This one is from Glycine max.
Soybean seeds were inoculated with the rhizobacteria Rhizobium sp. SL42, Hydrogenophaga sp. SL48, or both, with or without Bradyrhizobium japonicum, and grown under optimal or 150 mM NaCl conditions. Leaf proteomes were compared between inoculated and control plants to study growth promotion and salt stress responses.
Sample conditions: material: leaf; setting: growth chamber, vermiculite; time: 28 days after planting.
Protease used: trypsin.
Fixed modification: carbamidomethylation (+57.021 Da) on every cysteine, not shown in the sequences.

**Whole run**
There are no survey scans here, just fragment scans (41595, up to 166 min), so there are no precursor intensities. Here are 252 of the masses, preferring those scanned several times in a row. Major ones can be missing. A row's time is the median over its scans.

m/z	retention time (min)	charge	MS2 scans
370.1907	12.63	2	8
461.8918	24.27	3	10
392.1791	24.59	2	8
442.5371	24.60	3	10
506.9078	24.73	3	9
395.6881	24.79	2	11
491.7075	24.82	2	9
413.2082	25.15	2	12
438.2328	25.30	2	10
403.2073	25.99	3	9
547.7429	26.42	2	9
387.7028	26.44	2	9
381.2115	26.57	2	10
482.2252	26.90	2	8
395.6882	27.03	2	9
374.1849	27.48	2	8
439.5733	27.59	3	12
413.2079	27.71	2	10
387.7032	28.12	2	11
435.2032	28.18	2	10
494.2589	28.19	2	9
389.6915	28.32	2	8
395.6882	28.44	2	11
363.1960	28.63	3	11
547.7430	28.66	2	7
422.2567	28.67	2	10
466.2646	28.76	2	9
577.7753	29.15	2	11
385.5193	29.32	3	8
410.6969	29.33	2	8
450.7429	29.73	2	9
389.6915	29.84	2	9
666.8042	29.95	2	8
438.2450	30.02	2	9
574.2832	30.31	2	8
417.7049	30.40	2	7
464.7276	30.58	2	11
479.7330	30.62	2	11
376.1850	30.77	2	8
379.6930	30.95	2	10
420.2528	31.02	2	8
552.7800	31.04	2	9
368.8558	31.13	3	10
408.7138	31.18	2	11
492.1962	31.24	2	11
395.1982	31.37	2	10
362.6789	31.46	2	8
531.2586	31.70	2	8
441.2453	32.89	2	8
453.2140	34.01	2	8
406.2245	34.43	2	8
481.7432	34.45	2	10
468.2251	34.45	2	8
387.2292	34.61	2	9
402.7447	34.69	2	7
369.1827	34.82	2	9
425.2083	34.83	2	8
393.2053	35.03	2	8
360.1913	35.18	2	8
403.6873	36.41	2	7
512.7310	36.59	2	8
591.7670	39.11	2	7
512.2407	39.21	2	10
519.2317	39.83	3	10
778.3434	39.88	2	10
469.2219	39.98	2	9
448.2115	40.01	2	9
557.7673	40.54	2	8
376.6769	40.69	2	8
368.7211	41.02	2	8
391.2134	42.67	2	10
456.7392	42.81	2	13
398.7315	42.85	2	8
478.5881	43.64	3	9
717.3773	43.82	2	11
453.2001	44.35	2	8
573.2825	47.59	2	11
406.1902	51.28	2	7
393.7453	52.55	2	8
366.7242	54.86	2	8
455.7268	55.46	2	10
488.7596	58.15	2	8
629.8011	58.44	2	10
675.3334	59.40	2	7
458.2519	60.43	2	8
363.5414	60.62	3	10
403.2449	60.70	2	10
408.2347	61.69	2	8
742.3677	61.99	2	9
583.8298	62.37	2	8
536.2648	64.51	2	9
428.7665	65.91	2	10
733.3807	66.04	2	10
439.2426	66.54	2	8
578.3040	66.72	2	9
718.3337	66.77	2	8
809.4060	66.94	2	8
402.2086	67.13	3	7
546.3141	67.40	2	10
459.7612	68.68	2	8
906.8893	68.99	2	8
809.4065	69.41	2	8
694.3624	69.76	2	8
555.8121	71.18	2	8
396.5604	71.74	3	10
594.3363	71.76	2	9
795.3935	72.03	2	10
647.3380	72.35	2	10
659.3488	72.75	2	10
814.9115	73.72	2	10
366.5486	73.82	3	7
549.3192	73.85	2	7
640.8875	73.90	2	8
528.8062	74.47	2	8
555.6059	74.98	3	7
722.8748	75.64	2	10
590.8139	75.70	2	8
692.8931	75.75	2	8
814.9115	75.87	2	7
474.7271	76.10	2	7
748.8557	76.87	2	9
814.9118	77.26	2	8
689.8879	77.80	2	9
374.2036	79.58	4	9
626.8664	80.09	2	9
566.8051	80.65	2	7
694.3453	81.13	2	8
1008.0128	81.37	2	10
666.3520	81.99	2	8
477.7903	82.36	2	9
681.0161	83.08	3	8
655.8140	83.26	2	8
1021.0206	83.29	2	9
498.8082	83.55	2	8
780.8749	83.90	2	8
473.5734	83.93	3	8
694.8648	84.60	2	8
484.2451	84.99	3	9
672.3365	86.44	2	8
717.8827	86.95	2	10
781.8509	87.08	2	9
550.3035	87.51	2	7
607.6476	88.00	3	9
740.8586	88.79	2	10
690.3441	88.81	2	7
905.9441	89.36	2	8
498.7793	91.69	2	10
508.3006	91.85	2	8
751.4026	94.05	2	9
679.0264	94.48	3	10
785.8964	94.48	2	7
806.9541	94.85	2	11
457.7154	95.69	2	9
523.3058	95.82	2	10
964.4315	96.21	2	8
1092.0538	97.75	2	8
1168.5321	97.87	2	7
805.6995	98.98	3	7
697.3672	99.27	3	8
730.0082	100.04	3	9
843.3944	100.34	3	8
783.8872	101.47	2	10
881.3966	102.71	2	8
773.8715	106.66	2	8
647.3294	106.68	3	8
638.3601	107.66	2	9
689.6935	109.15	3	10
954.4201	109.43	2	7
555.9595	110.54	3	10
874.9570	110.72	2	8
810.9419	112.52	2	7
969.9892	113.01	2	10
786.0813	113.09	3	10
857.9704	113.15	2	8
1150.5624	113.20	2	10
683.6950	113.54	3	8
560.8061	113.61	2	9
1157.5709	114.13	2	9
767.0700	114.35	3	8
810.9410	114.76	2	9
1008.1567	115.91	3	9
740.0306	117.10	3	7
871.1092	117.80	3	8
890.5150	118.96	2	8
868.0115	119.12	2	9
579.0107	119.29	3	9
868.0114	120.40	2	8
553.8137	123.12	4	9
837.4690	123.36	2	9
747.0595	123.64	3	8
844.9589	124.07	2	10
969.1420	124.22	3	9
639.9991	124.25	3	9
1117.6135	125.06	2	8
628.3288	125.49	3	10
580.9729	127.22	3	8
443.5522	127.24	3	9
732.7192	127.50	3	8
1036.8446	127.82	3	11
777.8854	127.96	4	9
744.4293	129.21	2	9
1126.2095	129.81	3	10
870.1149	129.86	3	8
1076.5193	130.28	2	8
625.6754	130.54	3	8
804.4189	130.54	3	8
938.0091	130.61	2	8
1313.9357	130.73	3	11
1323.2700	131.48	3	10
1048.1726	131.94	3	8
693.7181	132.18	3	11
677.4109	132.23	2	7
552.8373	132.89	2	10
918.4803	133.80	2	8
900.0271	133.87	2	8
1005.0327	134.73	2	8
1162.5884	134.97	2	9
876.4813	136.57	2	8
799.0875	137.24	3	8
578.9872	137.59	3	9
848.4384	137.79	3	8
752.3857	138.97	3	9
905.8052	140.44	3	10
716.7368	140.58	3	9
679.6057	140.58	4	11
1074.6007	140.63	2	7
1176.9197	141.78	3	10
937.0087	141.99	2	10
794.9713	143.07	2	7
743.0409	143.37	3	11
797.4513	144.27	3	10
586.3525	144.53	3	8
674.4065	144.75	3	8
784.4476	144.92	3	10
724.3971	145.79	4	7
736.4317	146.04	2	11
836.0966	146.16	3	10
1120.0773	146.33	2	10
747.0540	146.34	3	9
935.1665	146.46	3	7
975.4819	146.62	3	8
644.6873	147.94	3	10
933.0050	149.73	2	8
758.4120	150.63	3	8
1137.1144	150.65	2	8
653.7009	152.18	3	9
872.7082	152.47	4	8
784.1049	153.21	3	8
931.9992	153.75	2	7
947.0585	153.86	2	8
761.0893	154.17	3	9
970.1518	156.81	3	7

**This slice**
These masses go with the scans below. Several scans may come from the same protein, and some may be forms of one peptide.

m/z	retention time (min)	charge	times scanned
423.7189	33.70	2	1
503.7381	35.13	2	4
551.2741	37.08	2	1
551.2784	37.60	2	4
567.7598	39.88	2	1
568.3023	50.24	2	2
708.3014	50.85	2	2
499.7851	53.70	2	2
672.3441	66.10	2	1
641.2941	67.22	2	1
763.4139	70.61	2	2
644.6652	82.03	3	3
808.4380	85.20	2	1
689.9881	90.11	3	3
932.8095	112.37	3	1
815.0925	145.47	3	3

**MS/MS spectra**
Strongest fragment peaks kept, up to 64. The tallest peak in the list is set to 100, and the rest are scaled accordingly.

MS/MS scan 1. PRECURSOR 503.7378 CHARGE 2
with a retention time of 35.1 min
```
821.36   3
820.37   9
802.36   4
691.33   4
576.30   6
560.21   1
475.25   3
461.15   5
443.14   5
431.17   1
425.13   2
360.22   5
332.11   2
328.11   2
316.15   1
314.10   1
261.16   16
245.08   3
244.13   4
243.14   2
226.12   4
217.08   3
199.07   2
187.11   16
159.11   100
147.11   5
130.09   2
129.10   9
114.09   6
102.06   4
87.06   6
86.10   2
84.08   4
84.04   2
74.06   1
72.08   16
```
Matched peaks:
  147.11 y1
  261.16 y2
  360.22 y3
  475.25 y4
  576.30 y5
  691.33 y6
  820.37 y7
  187.11 b2
  316.15 b3
  431.17 b4
  129.10 y1-H2O
  130.09 y1-NH3
  243.14 y2-H2O
  244.13 y2-NH3
  802.36 y7-H2O
  159.11 a2
  199.07 internal DT-H2O
  217.08 internal DT
  245.08 internal ED
  314.10 internal DTD-H2O
  332.11 internal DTD
  461.15 internal EDTD
  72.08 immonium V
  74.06 immonium T
  84.04 immonium E-H2O
  84.08 immonium K-NH3
  87.06 immonium N
  102.06 immonium E
Possible identities: {"SVEDTDVNK": "secure"}
Protein: MBD domain-containing protein (LOC100800976, A0A0R0K8M4)

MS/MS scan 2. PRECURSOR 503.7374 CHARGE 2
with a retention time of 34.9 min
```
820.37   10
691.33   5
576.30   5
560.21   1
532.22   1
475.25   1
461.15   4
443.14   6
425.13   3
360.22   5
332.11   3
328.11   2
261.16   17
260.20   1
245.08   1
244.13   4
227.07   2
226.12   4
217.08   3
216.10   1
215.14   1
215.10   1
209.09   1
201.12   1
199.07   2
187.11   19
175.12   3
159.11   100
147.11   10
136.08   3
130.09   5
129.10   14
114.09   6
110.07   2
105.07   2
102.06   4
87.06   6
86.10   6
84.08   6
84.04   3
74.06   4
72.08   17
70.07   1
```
Same precursor as scan 1 and at about the same time. Shared peaks include that scan's b2, y1, y2, y3, y4, y5, y6 and y7.
Matched peaks:
  147.11 y1
  261.16 y2
  360.22 y3
  475.25 y4
  576.30 y5
  691.33 y6
  820.37 y7
  187.11 b2
  532.22 b5
  129.10 y1-H2O
  130.09 y1-NH3
  244.13 y2-NH3
  159.11 a2
  199.07 internal DT-H2O
  215.10 internal DV
  217.08 internal DT
  227.07 internal ED-H2O
  245.08 internal ED
  332.11 internal DTD
  461.15 internal EDTD
  72.08 immonium V
  74.06 immonium T
  84.04 immonium E-H2O
  84.08 immonium K-NH3
  87.06 immonium N
  102.06 immonium E
Possible identities: {"SVEDTDVNK": "secure"}
Protein: MBD domain-containing protein (LOC100800976, A0A0R0K8M4)

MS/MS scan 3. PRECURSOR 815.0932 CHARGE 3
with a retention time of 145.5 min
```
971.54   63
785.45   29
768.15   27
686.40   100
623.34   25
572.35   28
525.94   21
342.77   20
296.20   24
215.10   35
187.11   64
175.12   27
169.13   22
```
Matched peaks:
  175.12 y1
  572.35 y5
  686.40 y6
  971.54 y8
  215.10 b2
  187.11 a2
  296.20 internal PVV
Possible identities: {"DVAPVVGFLATDASEWVNGQIVR": "uncertain"}
Protein: Ketoreductase domain-containing protein (LOC100809416, A0A0R4J5C5), if the peptide is right

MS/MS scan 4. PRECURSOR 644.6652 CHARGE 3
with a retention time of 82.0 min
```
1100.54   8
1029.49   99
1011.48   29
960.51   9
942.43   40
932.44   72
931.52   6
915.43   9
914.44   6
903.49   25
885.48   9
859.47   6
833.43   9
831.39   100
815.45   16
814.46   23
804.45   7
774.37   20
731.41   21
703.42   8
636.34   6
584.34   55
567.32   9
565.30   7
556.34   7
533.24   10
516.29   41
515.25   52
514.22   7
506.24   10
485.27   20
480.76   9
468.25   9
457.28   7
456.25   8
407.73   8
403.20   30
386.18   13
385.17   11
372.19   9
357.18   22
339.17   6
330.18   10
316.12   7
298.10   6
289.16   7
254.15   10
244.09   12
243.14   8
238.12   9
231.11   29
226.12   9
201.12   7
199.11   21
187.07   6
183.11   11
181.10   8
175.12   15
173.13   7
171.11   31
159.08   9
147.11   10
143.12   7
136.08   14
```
Matched peaks:
  175.12 y1
  289.16 y2
  403.20 y3
  516.29 y4
  774.37 y6
  831.39 y7
  932.44 y8
  1029.49 y9
  515.25 y9++
  1100.54 y10
  243.14 b2
  372.19 b3
  485.27 b4
  584.34 b5
  731.41 b6
  903.49 b8
  386.18 y3-NH3
  914.44 y8-H2O
  1011.48 y9-H2O
  506.24 y9-H2O++
  226.12 b2-NH3
  468.25 b4-NH3
  567.32 b5-NH3
  407.73 b7-H2O++
  885.48 b8-H2O
  457.28 a4
  703.42 a6
  159.08 internal TG
  171.11 internal PT-CO
  181.10 internal PT-H2O
  187.07 internal GE
  199.11 internal PT
  244.09 internal NE
  298.10 internal GEE-H2O
  316.12 internal GEE
  339.17 internal NEI-H2O
  357.18 internal NEI
  385.17 internal PTGE
  456.25 internal NEIV
  514.22 internal PTGEE
Possible identities: {"KNEIVFTAPTGEEINNR": "secure"}
Protein: MBD domain-containing protein (LOC100800976, A0A0R0K8M4)

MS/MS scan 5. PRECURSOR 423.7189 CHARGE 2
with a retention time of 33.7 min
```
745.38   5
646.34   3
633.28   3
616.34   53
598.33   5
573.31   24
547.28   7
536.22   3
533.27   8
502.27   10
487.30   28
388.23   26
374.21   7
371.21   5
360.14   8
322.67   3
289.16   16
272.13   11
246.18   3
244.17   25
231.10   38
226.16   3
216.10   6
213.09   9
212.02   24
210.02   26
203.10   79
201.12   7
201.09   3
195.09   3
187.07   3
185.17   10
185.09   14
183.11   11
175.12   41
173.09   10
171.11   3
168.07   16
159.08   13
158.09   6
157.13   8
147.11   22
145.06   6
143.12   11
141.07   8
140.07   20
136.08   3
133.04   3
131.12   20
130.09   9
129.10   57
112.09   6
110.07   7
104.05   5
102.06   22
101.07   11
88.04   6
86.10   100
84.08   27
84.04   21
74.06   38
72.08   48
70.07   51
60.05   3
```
Matched peaks:
  175.12 y1
  289.16 y2
  388.23 y3
  487.30 y4
  616.34 y5
  745.38 y6
  231.10 b2
  360.14 b3
  158.09 y1-NH3
  272.13 y2-NH3
  371.21 y3-NH3
  598.33 y5-H2O
  213.09 b2-H2O
  74.06 a1
  203.10 a2
  72.08 immonium V
  84.04 immonium E-H2O
  102.06 immonium E
  112.09 immonium R-NH3
Possible identities: {"TEEVVNR": "secure"}
Protein: Ketoreductase domain-containing protein (LOC100809416, A0A0R4J5C5)

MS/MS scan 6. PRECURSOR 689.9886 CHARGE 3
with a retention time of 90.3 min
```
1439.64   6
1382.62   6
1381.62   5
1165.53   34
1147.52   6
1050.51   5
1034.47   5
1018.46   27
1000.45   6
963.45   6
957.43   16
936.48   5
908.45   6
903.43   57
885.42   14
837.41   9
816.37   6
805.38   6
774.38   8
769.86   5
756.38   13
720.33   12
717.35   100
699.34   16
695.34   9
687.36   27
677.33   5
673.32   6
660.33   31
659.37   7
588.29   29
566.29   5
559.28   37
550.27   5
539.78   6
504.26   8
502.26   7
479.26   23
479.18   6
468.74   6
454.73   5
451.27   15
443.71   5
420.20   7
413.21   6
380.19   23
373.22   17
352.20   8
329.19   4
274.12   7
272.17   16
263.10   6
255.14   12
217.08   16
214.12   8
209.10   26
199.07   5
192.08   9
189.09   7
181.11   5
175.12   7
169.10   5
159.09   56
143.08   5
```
Matched peaks:
  175.12 y1
  272.17 y2
  373.22 y3
  502.26 y4
  559.28 y5
  660.33 y6
  717.35 y7
  1018.46 y9
  209.10 b2
  420.20 b5
  588.29 b7
  687.36 b8
  774.38 b9
  903.43 b10
  1050.51 b11
  1165.53 b12
  255.14 y2-NH3
  699.34 y7-H2O
  443.71 y8-NH3++
  1000.45 y9-H2O
  816.37 y15-NH3++
  756.38 b9-H2O
  885.42 b10-H2O
  1147.52 b12-H2O
  181.11 a2
  659.37 a8
  169.10 internal PA
  189.09 internal SE-CO
  199.07 internal SE-H2O
  217.08 internal SE
  263.10 internal FD
  380.19 internal PGGPA
  479.18 internal SEFD
  479.26 internal PGGPAV
  159.09 immonium W
Possible identities: {"AHPGGPAVSEFDWGTGETPR": "secure"}
Protein: MBD domain-containing protein (LOC100800976, A0A0R0K8M4)
Another precursor seems to contribute: HKIEEEVAAAAAVGSGGFAFHEHHEK (4+), giving y3 413.21, y4 550.27, b8 936.48, y7 963.45, y12 1382.62, y13 1439.64

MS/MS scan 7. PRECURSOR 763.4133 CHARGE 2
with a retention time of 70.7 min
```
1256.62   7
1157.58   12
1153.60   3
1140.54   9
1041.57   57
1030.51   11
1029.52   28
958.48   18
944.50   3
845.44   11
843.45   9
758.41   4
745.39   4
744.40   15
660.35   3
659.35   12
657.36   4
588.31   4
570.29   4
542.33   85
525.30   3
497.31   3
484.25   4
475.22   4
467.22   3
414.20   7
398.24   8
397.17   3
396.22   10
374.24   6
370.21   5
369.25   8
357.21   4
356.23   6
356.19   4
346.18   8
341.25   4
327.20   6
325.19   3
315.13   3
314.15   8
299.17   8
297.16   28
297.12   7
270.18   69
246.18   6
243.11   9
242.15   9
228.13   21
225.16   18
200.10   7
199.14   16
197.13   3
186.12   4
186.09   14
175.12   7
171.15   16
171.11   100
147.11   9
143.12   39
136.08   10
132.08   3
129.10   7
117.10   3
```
Matched peaks:
  147.11 y1
  246.18 y2
  374.24 y3
  542.33 y5
  657.36 y6
  744.40 y7
  843.45 y8
  958.48 y9
  1029.52 y10
  1157.58 y11
  171.11 b2
  270.18 b3
  369.25 b4
  497.31 b5
  129.10 y1-H2O
  356.23 y3-H2O
  357.21 y3-NH3
  525.30 y5-NH3
  1140.54 y11-NH3
  570.29 y11-H2O++
  143.12 a2
  341.25 a4
  171.15 internal VV-CO
  199.14 internal VV
  200.10 internal QA
  228.13 internal VQ
  297.16 internal PAQ
  299.17 internal VQA
  315.13 internal QAD
  327.20 internal VVQ
  396.22 internal PAQV
  398.24 internal VVQA
  414.20 internal VQAD
Possible identities: {"AVVVQADVSDPAQVK": "secure"}
Protein: Ketoreductase domain-containing protein (LOC100809416, A0A0R4J5C5)
Another precursor seems to contribute: AVANQPVSVAIEGGGR (2+), giving y1 175.12, b3 242.15, y4 346.18, b4 356.19, y5 475.22, b5 484.25, y6 588.31, y11 1041.57

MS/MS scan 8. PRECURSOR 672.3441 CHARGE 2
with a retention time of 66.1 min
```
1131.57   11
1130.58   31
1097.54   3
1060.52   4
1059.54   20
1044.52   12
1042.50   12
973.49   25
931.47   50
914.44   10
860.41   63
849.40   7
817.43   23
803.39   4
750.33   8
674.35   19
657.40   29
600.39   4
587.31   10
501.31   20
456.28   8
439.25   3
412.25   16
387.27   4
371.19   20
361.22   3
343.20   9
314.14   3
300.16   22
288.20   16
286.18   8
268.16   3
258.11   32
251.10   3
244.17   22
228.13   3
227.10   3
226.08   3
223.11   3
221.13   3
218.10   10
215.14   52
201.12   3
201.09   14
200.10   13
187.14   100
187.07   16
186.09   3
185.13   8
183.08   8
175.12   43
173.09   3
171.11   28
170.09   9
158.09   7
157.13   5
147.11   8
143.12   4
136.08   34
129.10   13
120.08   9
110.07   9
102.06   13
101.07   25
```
Matched peaks:
  175.12 y1
  361.22 y3
  587.31 y5
  674.35 y6
  803.39 y7
  860.41 y8
  973.49 y9
  171.11 b2
  300.16 b3
  371.19 b4
  158.09 y1-NH3
  143.12 a2
  343.20 a4
  258.11 internal GEA
  102.06 immonium E
Possible identities: {"LGEALGESPESVR": "secure"}
Protein: SIS domain-containing protein (LOC100792301, I1LDT1)

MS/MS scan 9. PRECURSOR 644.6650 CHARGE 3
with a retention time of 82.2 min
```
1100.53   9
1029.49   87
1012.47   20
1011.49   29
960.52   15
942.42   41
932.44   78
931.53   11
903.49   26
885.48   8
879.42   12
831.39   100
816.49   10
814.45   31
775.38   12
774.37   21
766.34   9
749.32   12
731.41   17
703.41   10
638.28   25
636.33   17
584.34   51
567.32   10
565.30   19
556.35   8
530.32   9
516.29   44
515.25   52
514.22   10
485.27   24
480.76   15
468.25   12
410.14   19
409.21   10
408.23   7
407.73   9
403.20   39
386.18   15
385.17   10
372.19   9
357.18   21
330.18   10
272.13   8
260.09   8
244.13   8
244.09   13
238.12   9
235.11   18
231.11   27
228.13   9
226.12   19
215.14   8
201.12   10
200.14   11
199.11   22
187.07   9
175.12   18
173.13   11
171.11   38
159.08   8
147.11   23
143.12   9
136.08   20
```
Same precursor as scan 4 and at about the same time. The peaks in common include scan 4's y3, y4, y6, y7, y8, y9, y9++ and y10.
Matched peaks:
  175.12 y1
  403.20 y3
  516.29 y4
  774.37 y6
  831.39 y7
  932.44 y8
  1029.49 y9
  515.25 y9++
  1100.53 y10
  372.19 b3
  485.27 b4
  584.34 b5
  731.41 b6
  903.49 b8
  272.13 y2-NH3
  386.18 y3-NH3
  1011.49 y9-H2O
  1012.47 y9-NH3
  226.12 b2-NH3
  468.25 b4-NH3
  567.32 b5-NH3
  407.73 b7-H2O++
  885.48 b8-H2O
  703.41 a6
  159.08 internal TG
  171.11 internal PT-CO
  187.07 internal GE
  199.11 internal PT
  200.14 internal IN-CO
  228.13 internal IN
  244.09 internal NE
  357.18 internal NEI
  385.17 internal PTGE
  514.22 internal PTGEE
Possible identities: {"KNEIVFTAPTGEEINNR": "secure"}
Protein: MBD domain-containing protein (LOC100800976, A0A0R0K8M4)
Another precursor seems to contribute: DFM(ox)IQGGDFDK (2+), giving y1 147.11, y3 409.21, b3 410.14, y6 638.28, y7 766.34, y8 879.42

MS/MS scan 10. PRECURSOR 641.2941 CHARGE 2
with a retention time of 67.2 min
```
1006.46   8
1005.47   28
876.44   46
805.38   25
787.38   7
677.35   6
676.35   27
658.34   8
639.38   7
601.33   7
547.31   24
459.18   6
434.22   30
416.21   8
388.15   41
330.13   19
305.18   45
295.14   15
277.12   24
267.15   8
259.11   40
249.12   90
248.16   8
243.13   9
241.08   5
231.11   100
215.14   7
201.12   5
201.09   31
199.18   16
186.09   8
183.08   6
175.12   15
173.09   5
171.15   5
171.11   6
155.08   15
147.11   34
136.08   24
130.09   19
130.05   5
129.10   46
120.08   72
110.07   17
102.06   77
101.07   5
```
Matched peaks:
  147.11 y1
  248.16 y2
  305.18 y3
  434.22 y4
  547.31 y5
  676.35 y6
  876.44 y8
  1005.47 y9
  277.12 b2
  129.10 y1-H2O
  130.09 y1-NH3
  416.21 y4-H2O
  658.34 y6-H2O
  787.38 y7-H2O
  388.15 b3-H2O
  102.06 a1
  249.12 a2
  173.09 internal EA-CO
  183.08 internal EA-H2O
  201.09 internal EA
  215.14 internal EI-CO
  243.13 internal EI
  330.13 internal EAE
  120.08 immonium F
Possible identities: {"EFEAEEIEGTK": "secure"}
Protein: MBD domain-containing protein (LOC100800976, A0A0R0K8M4)

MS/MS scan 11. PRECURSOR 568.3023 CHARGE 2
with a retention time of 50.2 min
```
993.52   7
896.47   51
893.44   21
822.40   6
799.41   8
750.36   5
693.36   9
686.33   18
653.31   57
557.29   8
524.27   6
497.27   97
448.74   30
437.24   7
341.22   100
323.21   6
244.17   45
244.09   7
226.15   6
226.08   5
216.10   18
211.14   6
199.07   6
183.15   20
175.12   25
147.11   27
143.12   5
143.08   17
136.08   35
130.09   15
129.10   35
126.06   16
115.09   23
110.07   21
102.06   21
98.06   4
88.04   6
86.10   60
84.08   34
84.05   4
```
Matched peaks:
  147.11 y1
  244.17 y2
  341.22 y3
  557.29 y5
  686.33 y6
  799.41 y7
  896.47 y8
  448.74 y8++
  993.52 y9
  497.27 y9++
  143.08 b2
  129.10 y1-H2O
  130.09 y1-NH3
  226.15 y2-H2O
  323.21 y3-H2O
  524.27 y10-NH3++
  115.09 a2
  183.15 internal PI-CO
  211.14 internal PI
  437.24 internal PPIE
  653.31 internal PPIESE
  84.05 immonium E-H2O
  84.08 immonium K-NH3
  86.10 immonium L/I
  102.06 immonium E
Possible identities: {"AAPPIESEPPK": "secure"}
Protein: MBD domain-containing protein (LOC100800976, A0A0R0K8M4)

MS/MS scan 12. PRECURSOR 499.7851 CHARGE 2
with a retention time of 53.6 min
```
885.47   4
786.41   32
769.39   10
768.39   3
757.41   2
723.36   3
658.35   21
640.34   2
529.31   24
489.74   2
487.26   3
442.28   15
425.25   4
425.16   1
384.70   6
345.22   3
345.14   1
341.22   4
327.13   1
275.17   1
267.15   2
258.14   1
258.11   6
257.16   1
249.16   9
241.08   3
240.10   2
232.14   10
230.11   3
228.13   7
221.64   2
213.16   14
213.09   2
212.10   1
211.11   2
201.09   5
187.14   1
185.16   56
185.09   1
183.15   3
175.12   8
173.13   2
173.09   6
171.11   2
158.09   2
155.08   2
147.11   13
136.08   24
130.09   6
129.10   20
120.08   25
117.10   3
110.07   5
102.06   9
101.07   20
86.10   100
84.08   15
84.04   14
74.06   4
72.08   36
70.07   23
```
Matched peaks:
  175.12 y1
  232.14 y2
  345.22 y3
  442.28 y4
  221.64 y4++
  529.31 y5
  658.35 y6
  786.41 y7
  885.47 y8
  213.16 b2
  341.22 b3
  158.09 y1-NH3
  425.25 y4-NH3
  640.34 y6-H2O
  768.39 y7-H2O
  769.39 y7-NH3
  384.70 y7-H2O++
  185.16 a2
  171.11 internal LG
  185.09 internal SP
  228.13 internal VQ
  230.11 internal QE-CO
  240.10 internal QE-H2O
  258.11 internal QE
  327.13 internal QES-H2O
  345.14 internal QES
  70.07 immonium P
  72.08 immonium V
  84.04 immonium E-H2O
  86.10 immonium L/I
  101.07 immonium Q
  102.06 immonium E
Possible identities: {"IVQESPLGR": "secure"}
Protein: Ketoreductase domain-containing protein (LOC100809416, A0A0R4J5C5)

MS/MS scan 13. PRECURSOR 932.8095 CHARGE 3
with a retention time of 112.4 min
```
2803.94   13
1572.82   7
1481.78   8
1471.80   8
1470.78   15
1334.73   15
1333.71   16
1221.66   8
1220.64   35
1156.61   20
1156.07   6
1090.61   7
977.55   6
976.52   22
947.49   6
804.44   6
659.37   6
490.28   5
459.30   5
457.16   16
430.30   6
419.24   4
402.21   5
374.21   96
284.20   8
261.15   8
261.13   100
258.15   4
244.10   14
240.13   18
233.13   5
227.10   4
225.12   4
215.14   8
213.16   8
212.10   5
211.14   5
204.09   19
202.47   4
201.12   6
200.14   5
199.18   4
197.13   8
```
Matched peaks:
  419.24 y3
  490.28 y4
  804.44 y8
  976.52 y10
  1220.64 y12
  1333.71 y13
  1470.78 y14
  261.13 b2
  374.21 b3
  402.21 y3-NH3
  197.13 b2-CH4SO
  233.13 a2
  211.14 internal LP
  212.10 internal PN
  227.10 internal PE
  240.13 internal TGV-H2O
  258.15 internal TGV
  457.16 internal PEDD
Possible identities: {"IM(ox)LLPEDDPNATHIMIATGTGVAPFR": "probable"}
Protein: Ferredoxin--NADP reductase, chloroplastic (LOC100807968, C6TIM5)

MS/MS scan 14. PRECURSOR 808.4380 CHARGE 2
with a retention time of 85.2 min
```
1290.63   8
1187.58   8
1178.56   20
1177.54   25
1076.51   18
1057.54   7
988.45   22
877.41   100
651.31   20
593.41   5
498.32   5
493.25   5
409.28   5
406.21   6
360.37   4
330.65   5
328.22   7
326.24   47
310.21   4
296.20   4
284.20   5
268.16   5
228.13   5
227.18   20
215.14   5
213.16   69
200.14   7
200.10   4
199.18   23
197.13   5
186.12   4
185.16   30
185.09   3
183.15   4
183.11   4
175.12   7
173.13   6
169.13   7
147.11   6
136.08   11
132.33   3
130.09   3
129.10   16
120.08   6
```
Matched peaks:
  147.11 y1
  406.21 y3
  493.25 y4
  651.31 y6
  877.41 y8
  1290.63 y12
  213.16 b2
  326.24 b3
  129.10 y1-H2O
  130.09 y1-NH3
  988.45 y9-NH3
  185.16 a2
  197.13 internal LT-H2O
  199.18 internal LL-CO
  200.10 internal AQ
  215.14 internal LT
  227.18 internal LL
  310.21 internal LLT-H2O
  328.22 internal LLT
Possible identities: {"VLLLTAQPETGSCVK": "secure"}
Protein: SIS domain-containing protein (LOC100792301, I1LDT1)

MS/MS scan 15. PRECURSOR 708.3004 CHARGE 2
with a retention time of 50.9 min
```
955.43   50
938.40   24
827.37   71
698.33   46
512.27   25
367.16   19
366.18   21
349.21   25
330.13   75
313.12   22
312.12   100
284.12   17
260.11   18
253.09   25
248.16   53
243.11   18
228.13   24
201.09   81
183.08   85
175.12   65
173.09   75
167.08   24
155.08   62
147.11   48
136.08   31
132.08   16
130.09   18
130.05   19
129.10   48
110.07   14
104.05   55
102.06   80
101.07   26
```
Matched peaks:
  147.11 y1
  248.16 y2
  349.21 y3
  512.27 y4
  698.33 y6
  827.37 y7
  955.43 y8
  201.09 b2
  330.13 b3
  129.10 y1-H2O
  130.09 y1-NH3
  938.40 y8-NH3
  183.08 b2-H2O
  312.12 b3-H2O
  102.06 a1
  173.09 a2
  260.11 internal MQ
  101.07 immonium Q
  104.05 immonium M
  136.08 immonium Y
Possible identities: {"EAEMQEADYTTK": "secure"}
Protein: MBD domain-containing protein (LOC100800976, A0A0R0K8M4)

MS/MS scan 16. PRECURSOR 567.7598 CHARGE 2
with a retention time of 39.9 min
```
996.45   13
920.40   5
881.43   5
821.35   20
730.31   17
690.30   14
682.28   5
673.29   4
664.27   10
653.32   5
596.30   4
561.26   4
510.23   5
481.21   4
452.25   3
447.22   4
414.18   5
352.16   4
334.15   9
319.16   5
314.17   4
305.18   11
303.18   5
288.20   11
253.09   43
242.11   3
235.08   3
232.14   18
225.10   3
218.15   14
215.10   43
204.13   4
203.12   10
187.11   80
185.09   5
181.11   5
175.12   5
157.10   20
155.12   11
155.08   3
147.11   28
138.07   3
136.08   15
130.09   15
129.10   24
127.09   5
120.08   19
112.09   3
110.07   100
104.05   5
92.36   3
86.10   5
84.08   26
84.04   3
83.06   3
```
Matched peaks:
  147.11 y1
  204.13 y2
  319.16 y3
  447.22 y4
  561.26 y5
  690.30 y6
  821.35 y7
  215.10 b2
  314.17 b3
  129.10 y1-H2O
  130.09 y1-NH3
  187.11 a2
  84.04 immonium E-H2O
  84.08 immonium K-NH3
  104.05 immonium M
Possible identities: {"DVVMENQDGK": "secure"}
Protein: a variant or close relative of MBD domain-containing protein (LOC100800976, A0A0R0K8M4)

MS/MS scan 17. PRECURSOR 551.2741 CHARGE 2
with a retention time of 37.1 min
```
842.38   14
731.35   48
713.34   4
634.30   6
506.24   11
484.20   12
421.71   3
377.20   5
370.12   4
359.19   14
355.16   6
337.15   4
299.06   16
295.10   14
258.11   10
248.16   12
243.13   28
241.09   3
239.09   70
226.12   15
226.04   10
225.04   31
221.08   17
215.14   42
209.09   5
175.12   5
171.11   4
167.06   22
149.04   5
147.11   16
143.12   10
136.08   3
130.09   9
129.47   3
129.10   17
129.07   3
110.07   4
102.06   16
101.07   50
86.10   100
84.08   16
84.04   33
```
Matched peaks:
  147.11 y1
  248.16 y2
  377.20 y3
  506.24 y4
  634.30 y5
  731.35 y6
  243.13 b2
  129.10 y1-H2O
  130.09 y1-NH3
  359.19 y3-H2O
  713.34 y6-H2O
  842.38 y7-NH3
  215.14 a2
  226.12 internal QP
  258.11 internal EQ
  337.15 internal EQP-H2O
  355.16 internal EQP
  484.20 internal PQEE
  84.04 immonium E-H2O
  84.08 immonium K-NH3
  86.10 immonium L/I
  101.07 immonium Q
  102.06 immonium E
Possible identities: {"IEQPQEETK": "secure"}
Protein: MBD domain-containing protein (LOC100800976, A0A0R0K8M4)

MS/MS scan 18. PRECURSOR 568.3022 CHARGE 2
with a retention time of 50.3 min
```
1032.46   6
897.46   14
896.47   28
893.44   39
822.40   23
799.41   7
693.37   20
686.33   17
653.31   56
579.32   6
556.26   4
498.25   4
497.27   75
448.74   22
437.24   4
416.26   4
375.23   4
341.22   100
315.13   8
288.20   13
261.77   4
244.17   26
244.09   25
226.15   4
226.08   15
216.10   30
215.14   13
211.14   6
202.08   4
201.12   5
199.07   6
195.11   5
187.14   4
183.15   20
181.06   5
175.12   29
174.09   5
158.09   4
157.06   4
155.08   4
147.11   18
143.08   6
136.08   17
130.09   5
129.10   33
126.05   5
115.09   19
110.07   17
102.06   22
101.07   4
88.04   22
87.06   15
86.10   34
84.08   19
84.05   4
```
The same precursor as scan 11 and at about the same time. The peaks in common include that scan's y1, y2, y3, y6, y7, y8, y8++ and y9++.
Matched peaks:
  147.11 y1
  244.17 y2
  341.22 y3
  686.33 y6
  799.41 y7
  896.47 y8
  448.74 y8++
  497.27 y9++
  143.08 b2
  129.10 y1-H2O
  130.09 y1-NH3
  226.15 y2-H2O
  115.09 a2
  437.24 internal PPIE
  556.26 internal PIESE
  653.31 internal PPIESE
  84.05 immonium E-H2O
  84.08 immonium K-NH3
  86.10 immonium L/I
  102.06 immonium E
Possible identities: {"AAPPIESEPPK": "secure"}
Protein: MBD domain-containing protein (LOC100800976, A0A0R0K8M4)
Another precursor seems to contribute: NEAENYQIR (2+), giving y1 175.12, b2 244.09, y2 288.20, b3 315.13, y3 416.26, y4 579.32, y5 693.37, y6 822.40, y7 893.44

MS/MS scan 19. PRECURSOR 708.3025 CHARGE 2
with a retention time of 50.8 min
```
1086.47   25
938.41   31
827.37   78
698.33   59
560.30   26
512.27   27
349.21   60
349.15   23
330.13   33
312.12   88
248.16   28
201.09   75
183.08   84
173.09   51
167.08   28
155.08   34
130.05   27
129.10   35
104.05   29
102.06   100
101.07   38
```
The same precursor as scan 15 and at about the same time. The peaks in common include scan 15's b2, b3, y2, y3, y4, y6 and y7.
Matched peaks:
  248.16 y2
  349.21 y3
  512.27 y4
  698.33 y6
  827.37 y7
  1086.47 y9
  201.09 b2
  330.13 b3
  129.10 y1-H2O
  938.41 y8-NH3
  183.08 b2-H2O
  312.12 b3-H2O
  102.06 a1
  173.09 a2
  101.07 immonium Q
  104.05 immonium M
Possible identities: {"EAEMQEADYTTK": "secure"}
Protein: MBD domain-containing protein (LOC100800976, A0A0R0K8M4)

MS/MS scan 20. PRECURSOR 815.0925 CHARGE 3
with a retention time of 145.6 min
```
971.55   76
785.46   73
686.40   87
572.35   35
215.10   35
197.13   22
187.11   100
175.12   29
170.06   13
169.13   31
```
Matched peaks:
  175.12 y1
  572.35 y5
  686.40 y6
  785.46 y7
  971.55 y8
  215.10 b2
  187.11 a2
  169.13 internal PV-CO
  197.13 internal PV
Possible identities: {"DVAPVVGFLATDASEWVNGQIVR": "probable"}
Protein: Ketoreductase domain-containing protein (LOC100809416, A0A0R4J5C5)

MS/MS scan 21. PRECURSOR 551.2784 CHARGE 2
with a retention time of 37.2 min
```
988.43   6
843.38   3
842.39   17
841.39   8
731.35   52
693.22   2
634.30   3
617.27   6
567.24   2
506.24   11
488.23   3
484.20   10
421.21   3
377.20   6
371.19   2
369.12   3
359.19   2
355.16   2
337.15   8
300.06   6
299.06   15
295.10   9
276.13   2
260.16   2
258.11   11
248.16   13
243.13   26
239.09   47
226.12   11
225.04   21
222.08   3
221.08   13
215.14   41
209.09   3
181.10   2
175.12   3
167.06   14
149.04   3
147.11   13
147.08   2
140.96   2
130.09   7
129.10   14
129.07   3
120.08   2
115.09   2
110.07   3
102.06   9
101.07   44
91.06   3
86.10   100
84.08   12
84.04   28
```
The same precursor as scan 17 and at about the same time. The peaks in common include scan 17's b2, y1, y2, y3, y4, y5 and y6.
Matched peaks:
  147.11 y1
  248.16 y2
  377.20 y3
  506.24 y4
  634.30 y5
  731.35 y6
  243.13 b2
  371.19 b3
  129.10 y1-H2O
  130.09 y1-NH3
  359.19 y3-H2O
  488.23 y4-H2O
  617.27 y5-NH3
  842.39 y7-NH3
  421.21 y7-H2O++
  215.14 a2
  226.12 internal QP
  258.11 internal EQ
  337.15 internal EQP-H2O
  355.16 internal EQP
  484.20 internal PQEE
  84.04 immonium E-H2O
  84.08 immonium K-NH3
  86.10 immonium L/I
  101.07 immonium Q
  102.06 immonium E
Possible identities: {"IEQPQEETK": "probable"}
Protein: MBD domain-containing protein (LOC100800976, A0A0R0K8M4)

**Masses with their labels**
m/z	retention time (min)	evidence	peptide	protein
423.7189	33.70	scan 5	TEEVVNR	Ketoreductase domain-containing protein (A0A0R4J5C5)
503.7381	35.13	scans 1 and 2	SVEDTDVNK	MBD domain-containing protein (A0A0R0K8M4)
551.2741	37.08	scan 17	IEQPQEETK	MBD domain-containing protein (A0A0R0K8M4)
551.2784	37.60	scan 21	IEQPQEETK	MBD domain-containing protein (A0A0R0K8M4)
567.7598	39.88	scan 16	DVVMENQDGK	a variant or close relative of MBD domain-containing protein (A0A0R0K8M4)
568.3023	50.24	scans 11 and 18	AAPPIESEPPK	MBD domain-containing protein (A0A0R0K8M4)
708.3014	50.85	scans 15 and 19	EAEMQEADYTTK	MBD domain-containing protein (A0A0R0K8M4)
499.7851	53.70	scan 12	IVQESPLGR	Ketoreductase domain-containing protein (A0A0R4J5C5)
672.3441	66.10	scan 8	LGEALGESPESVR	SIS domain-containing protein (I1LDT1)
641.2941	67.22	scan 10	EFEAEEIEGTK	MBD domain-containing protein (A0A0R0K8M4)
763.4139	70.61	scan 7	AVVVQADVSDPAQVK	Ketoreductase domain-containing protein (A0A0R4J5C5)
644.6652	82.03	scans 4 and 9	KNEIVFTAPTGEEINNR	MBD domain-containing protein (A0A0R0K8M4)
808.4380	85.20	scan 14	VLLLTAQPETGSCVK	SIS domain-containing protein (I1LDT1)
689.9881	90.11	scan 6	AHPGGPAVSEFDWGTGETPR	MBD domain-containing protein (A0A0R0K8M4)
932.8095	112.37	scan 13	IM(ox)LLPEDDPNATHIMIATGTGVAPFR	Ferredoxin--NADP reductase, chloroplastic (C6TIM5)
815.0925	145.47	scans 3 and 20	DVAPVVGFLATDASEWVNGQIVR	Ketoreductase domain-containing protein (A0A0R4J5C5)

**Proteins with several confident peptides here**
- Scans 1, 2, 4, 6, 9, 10, 11, 15, 16, 17, 18, 19 and 21: 8 peptides of MBD domain-containing protein (LOC100800976, A0A0R0K8M4) or of its close relatives.
- Scans 5, 7, 12 and 20: 4 peptides of Ketoreductase domain-containing protein (LOC100809416, A0A0R4J5C5). These scans cover residues 72-86, 216-231 and 237-259 of its 265 residues. Scan 3 may belong here too.
- Scans 8 and 14: 2 peptides of SIS domain-containing protein (LOC100792301, I1LDT1). These scans cover residues 121-135 and 186-198 of its 205 residues.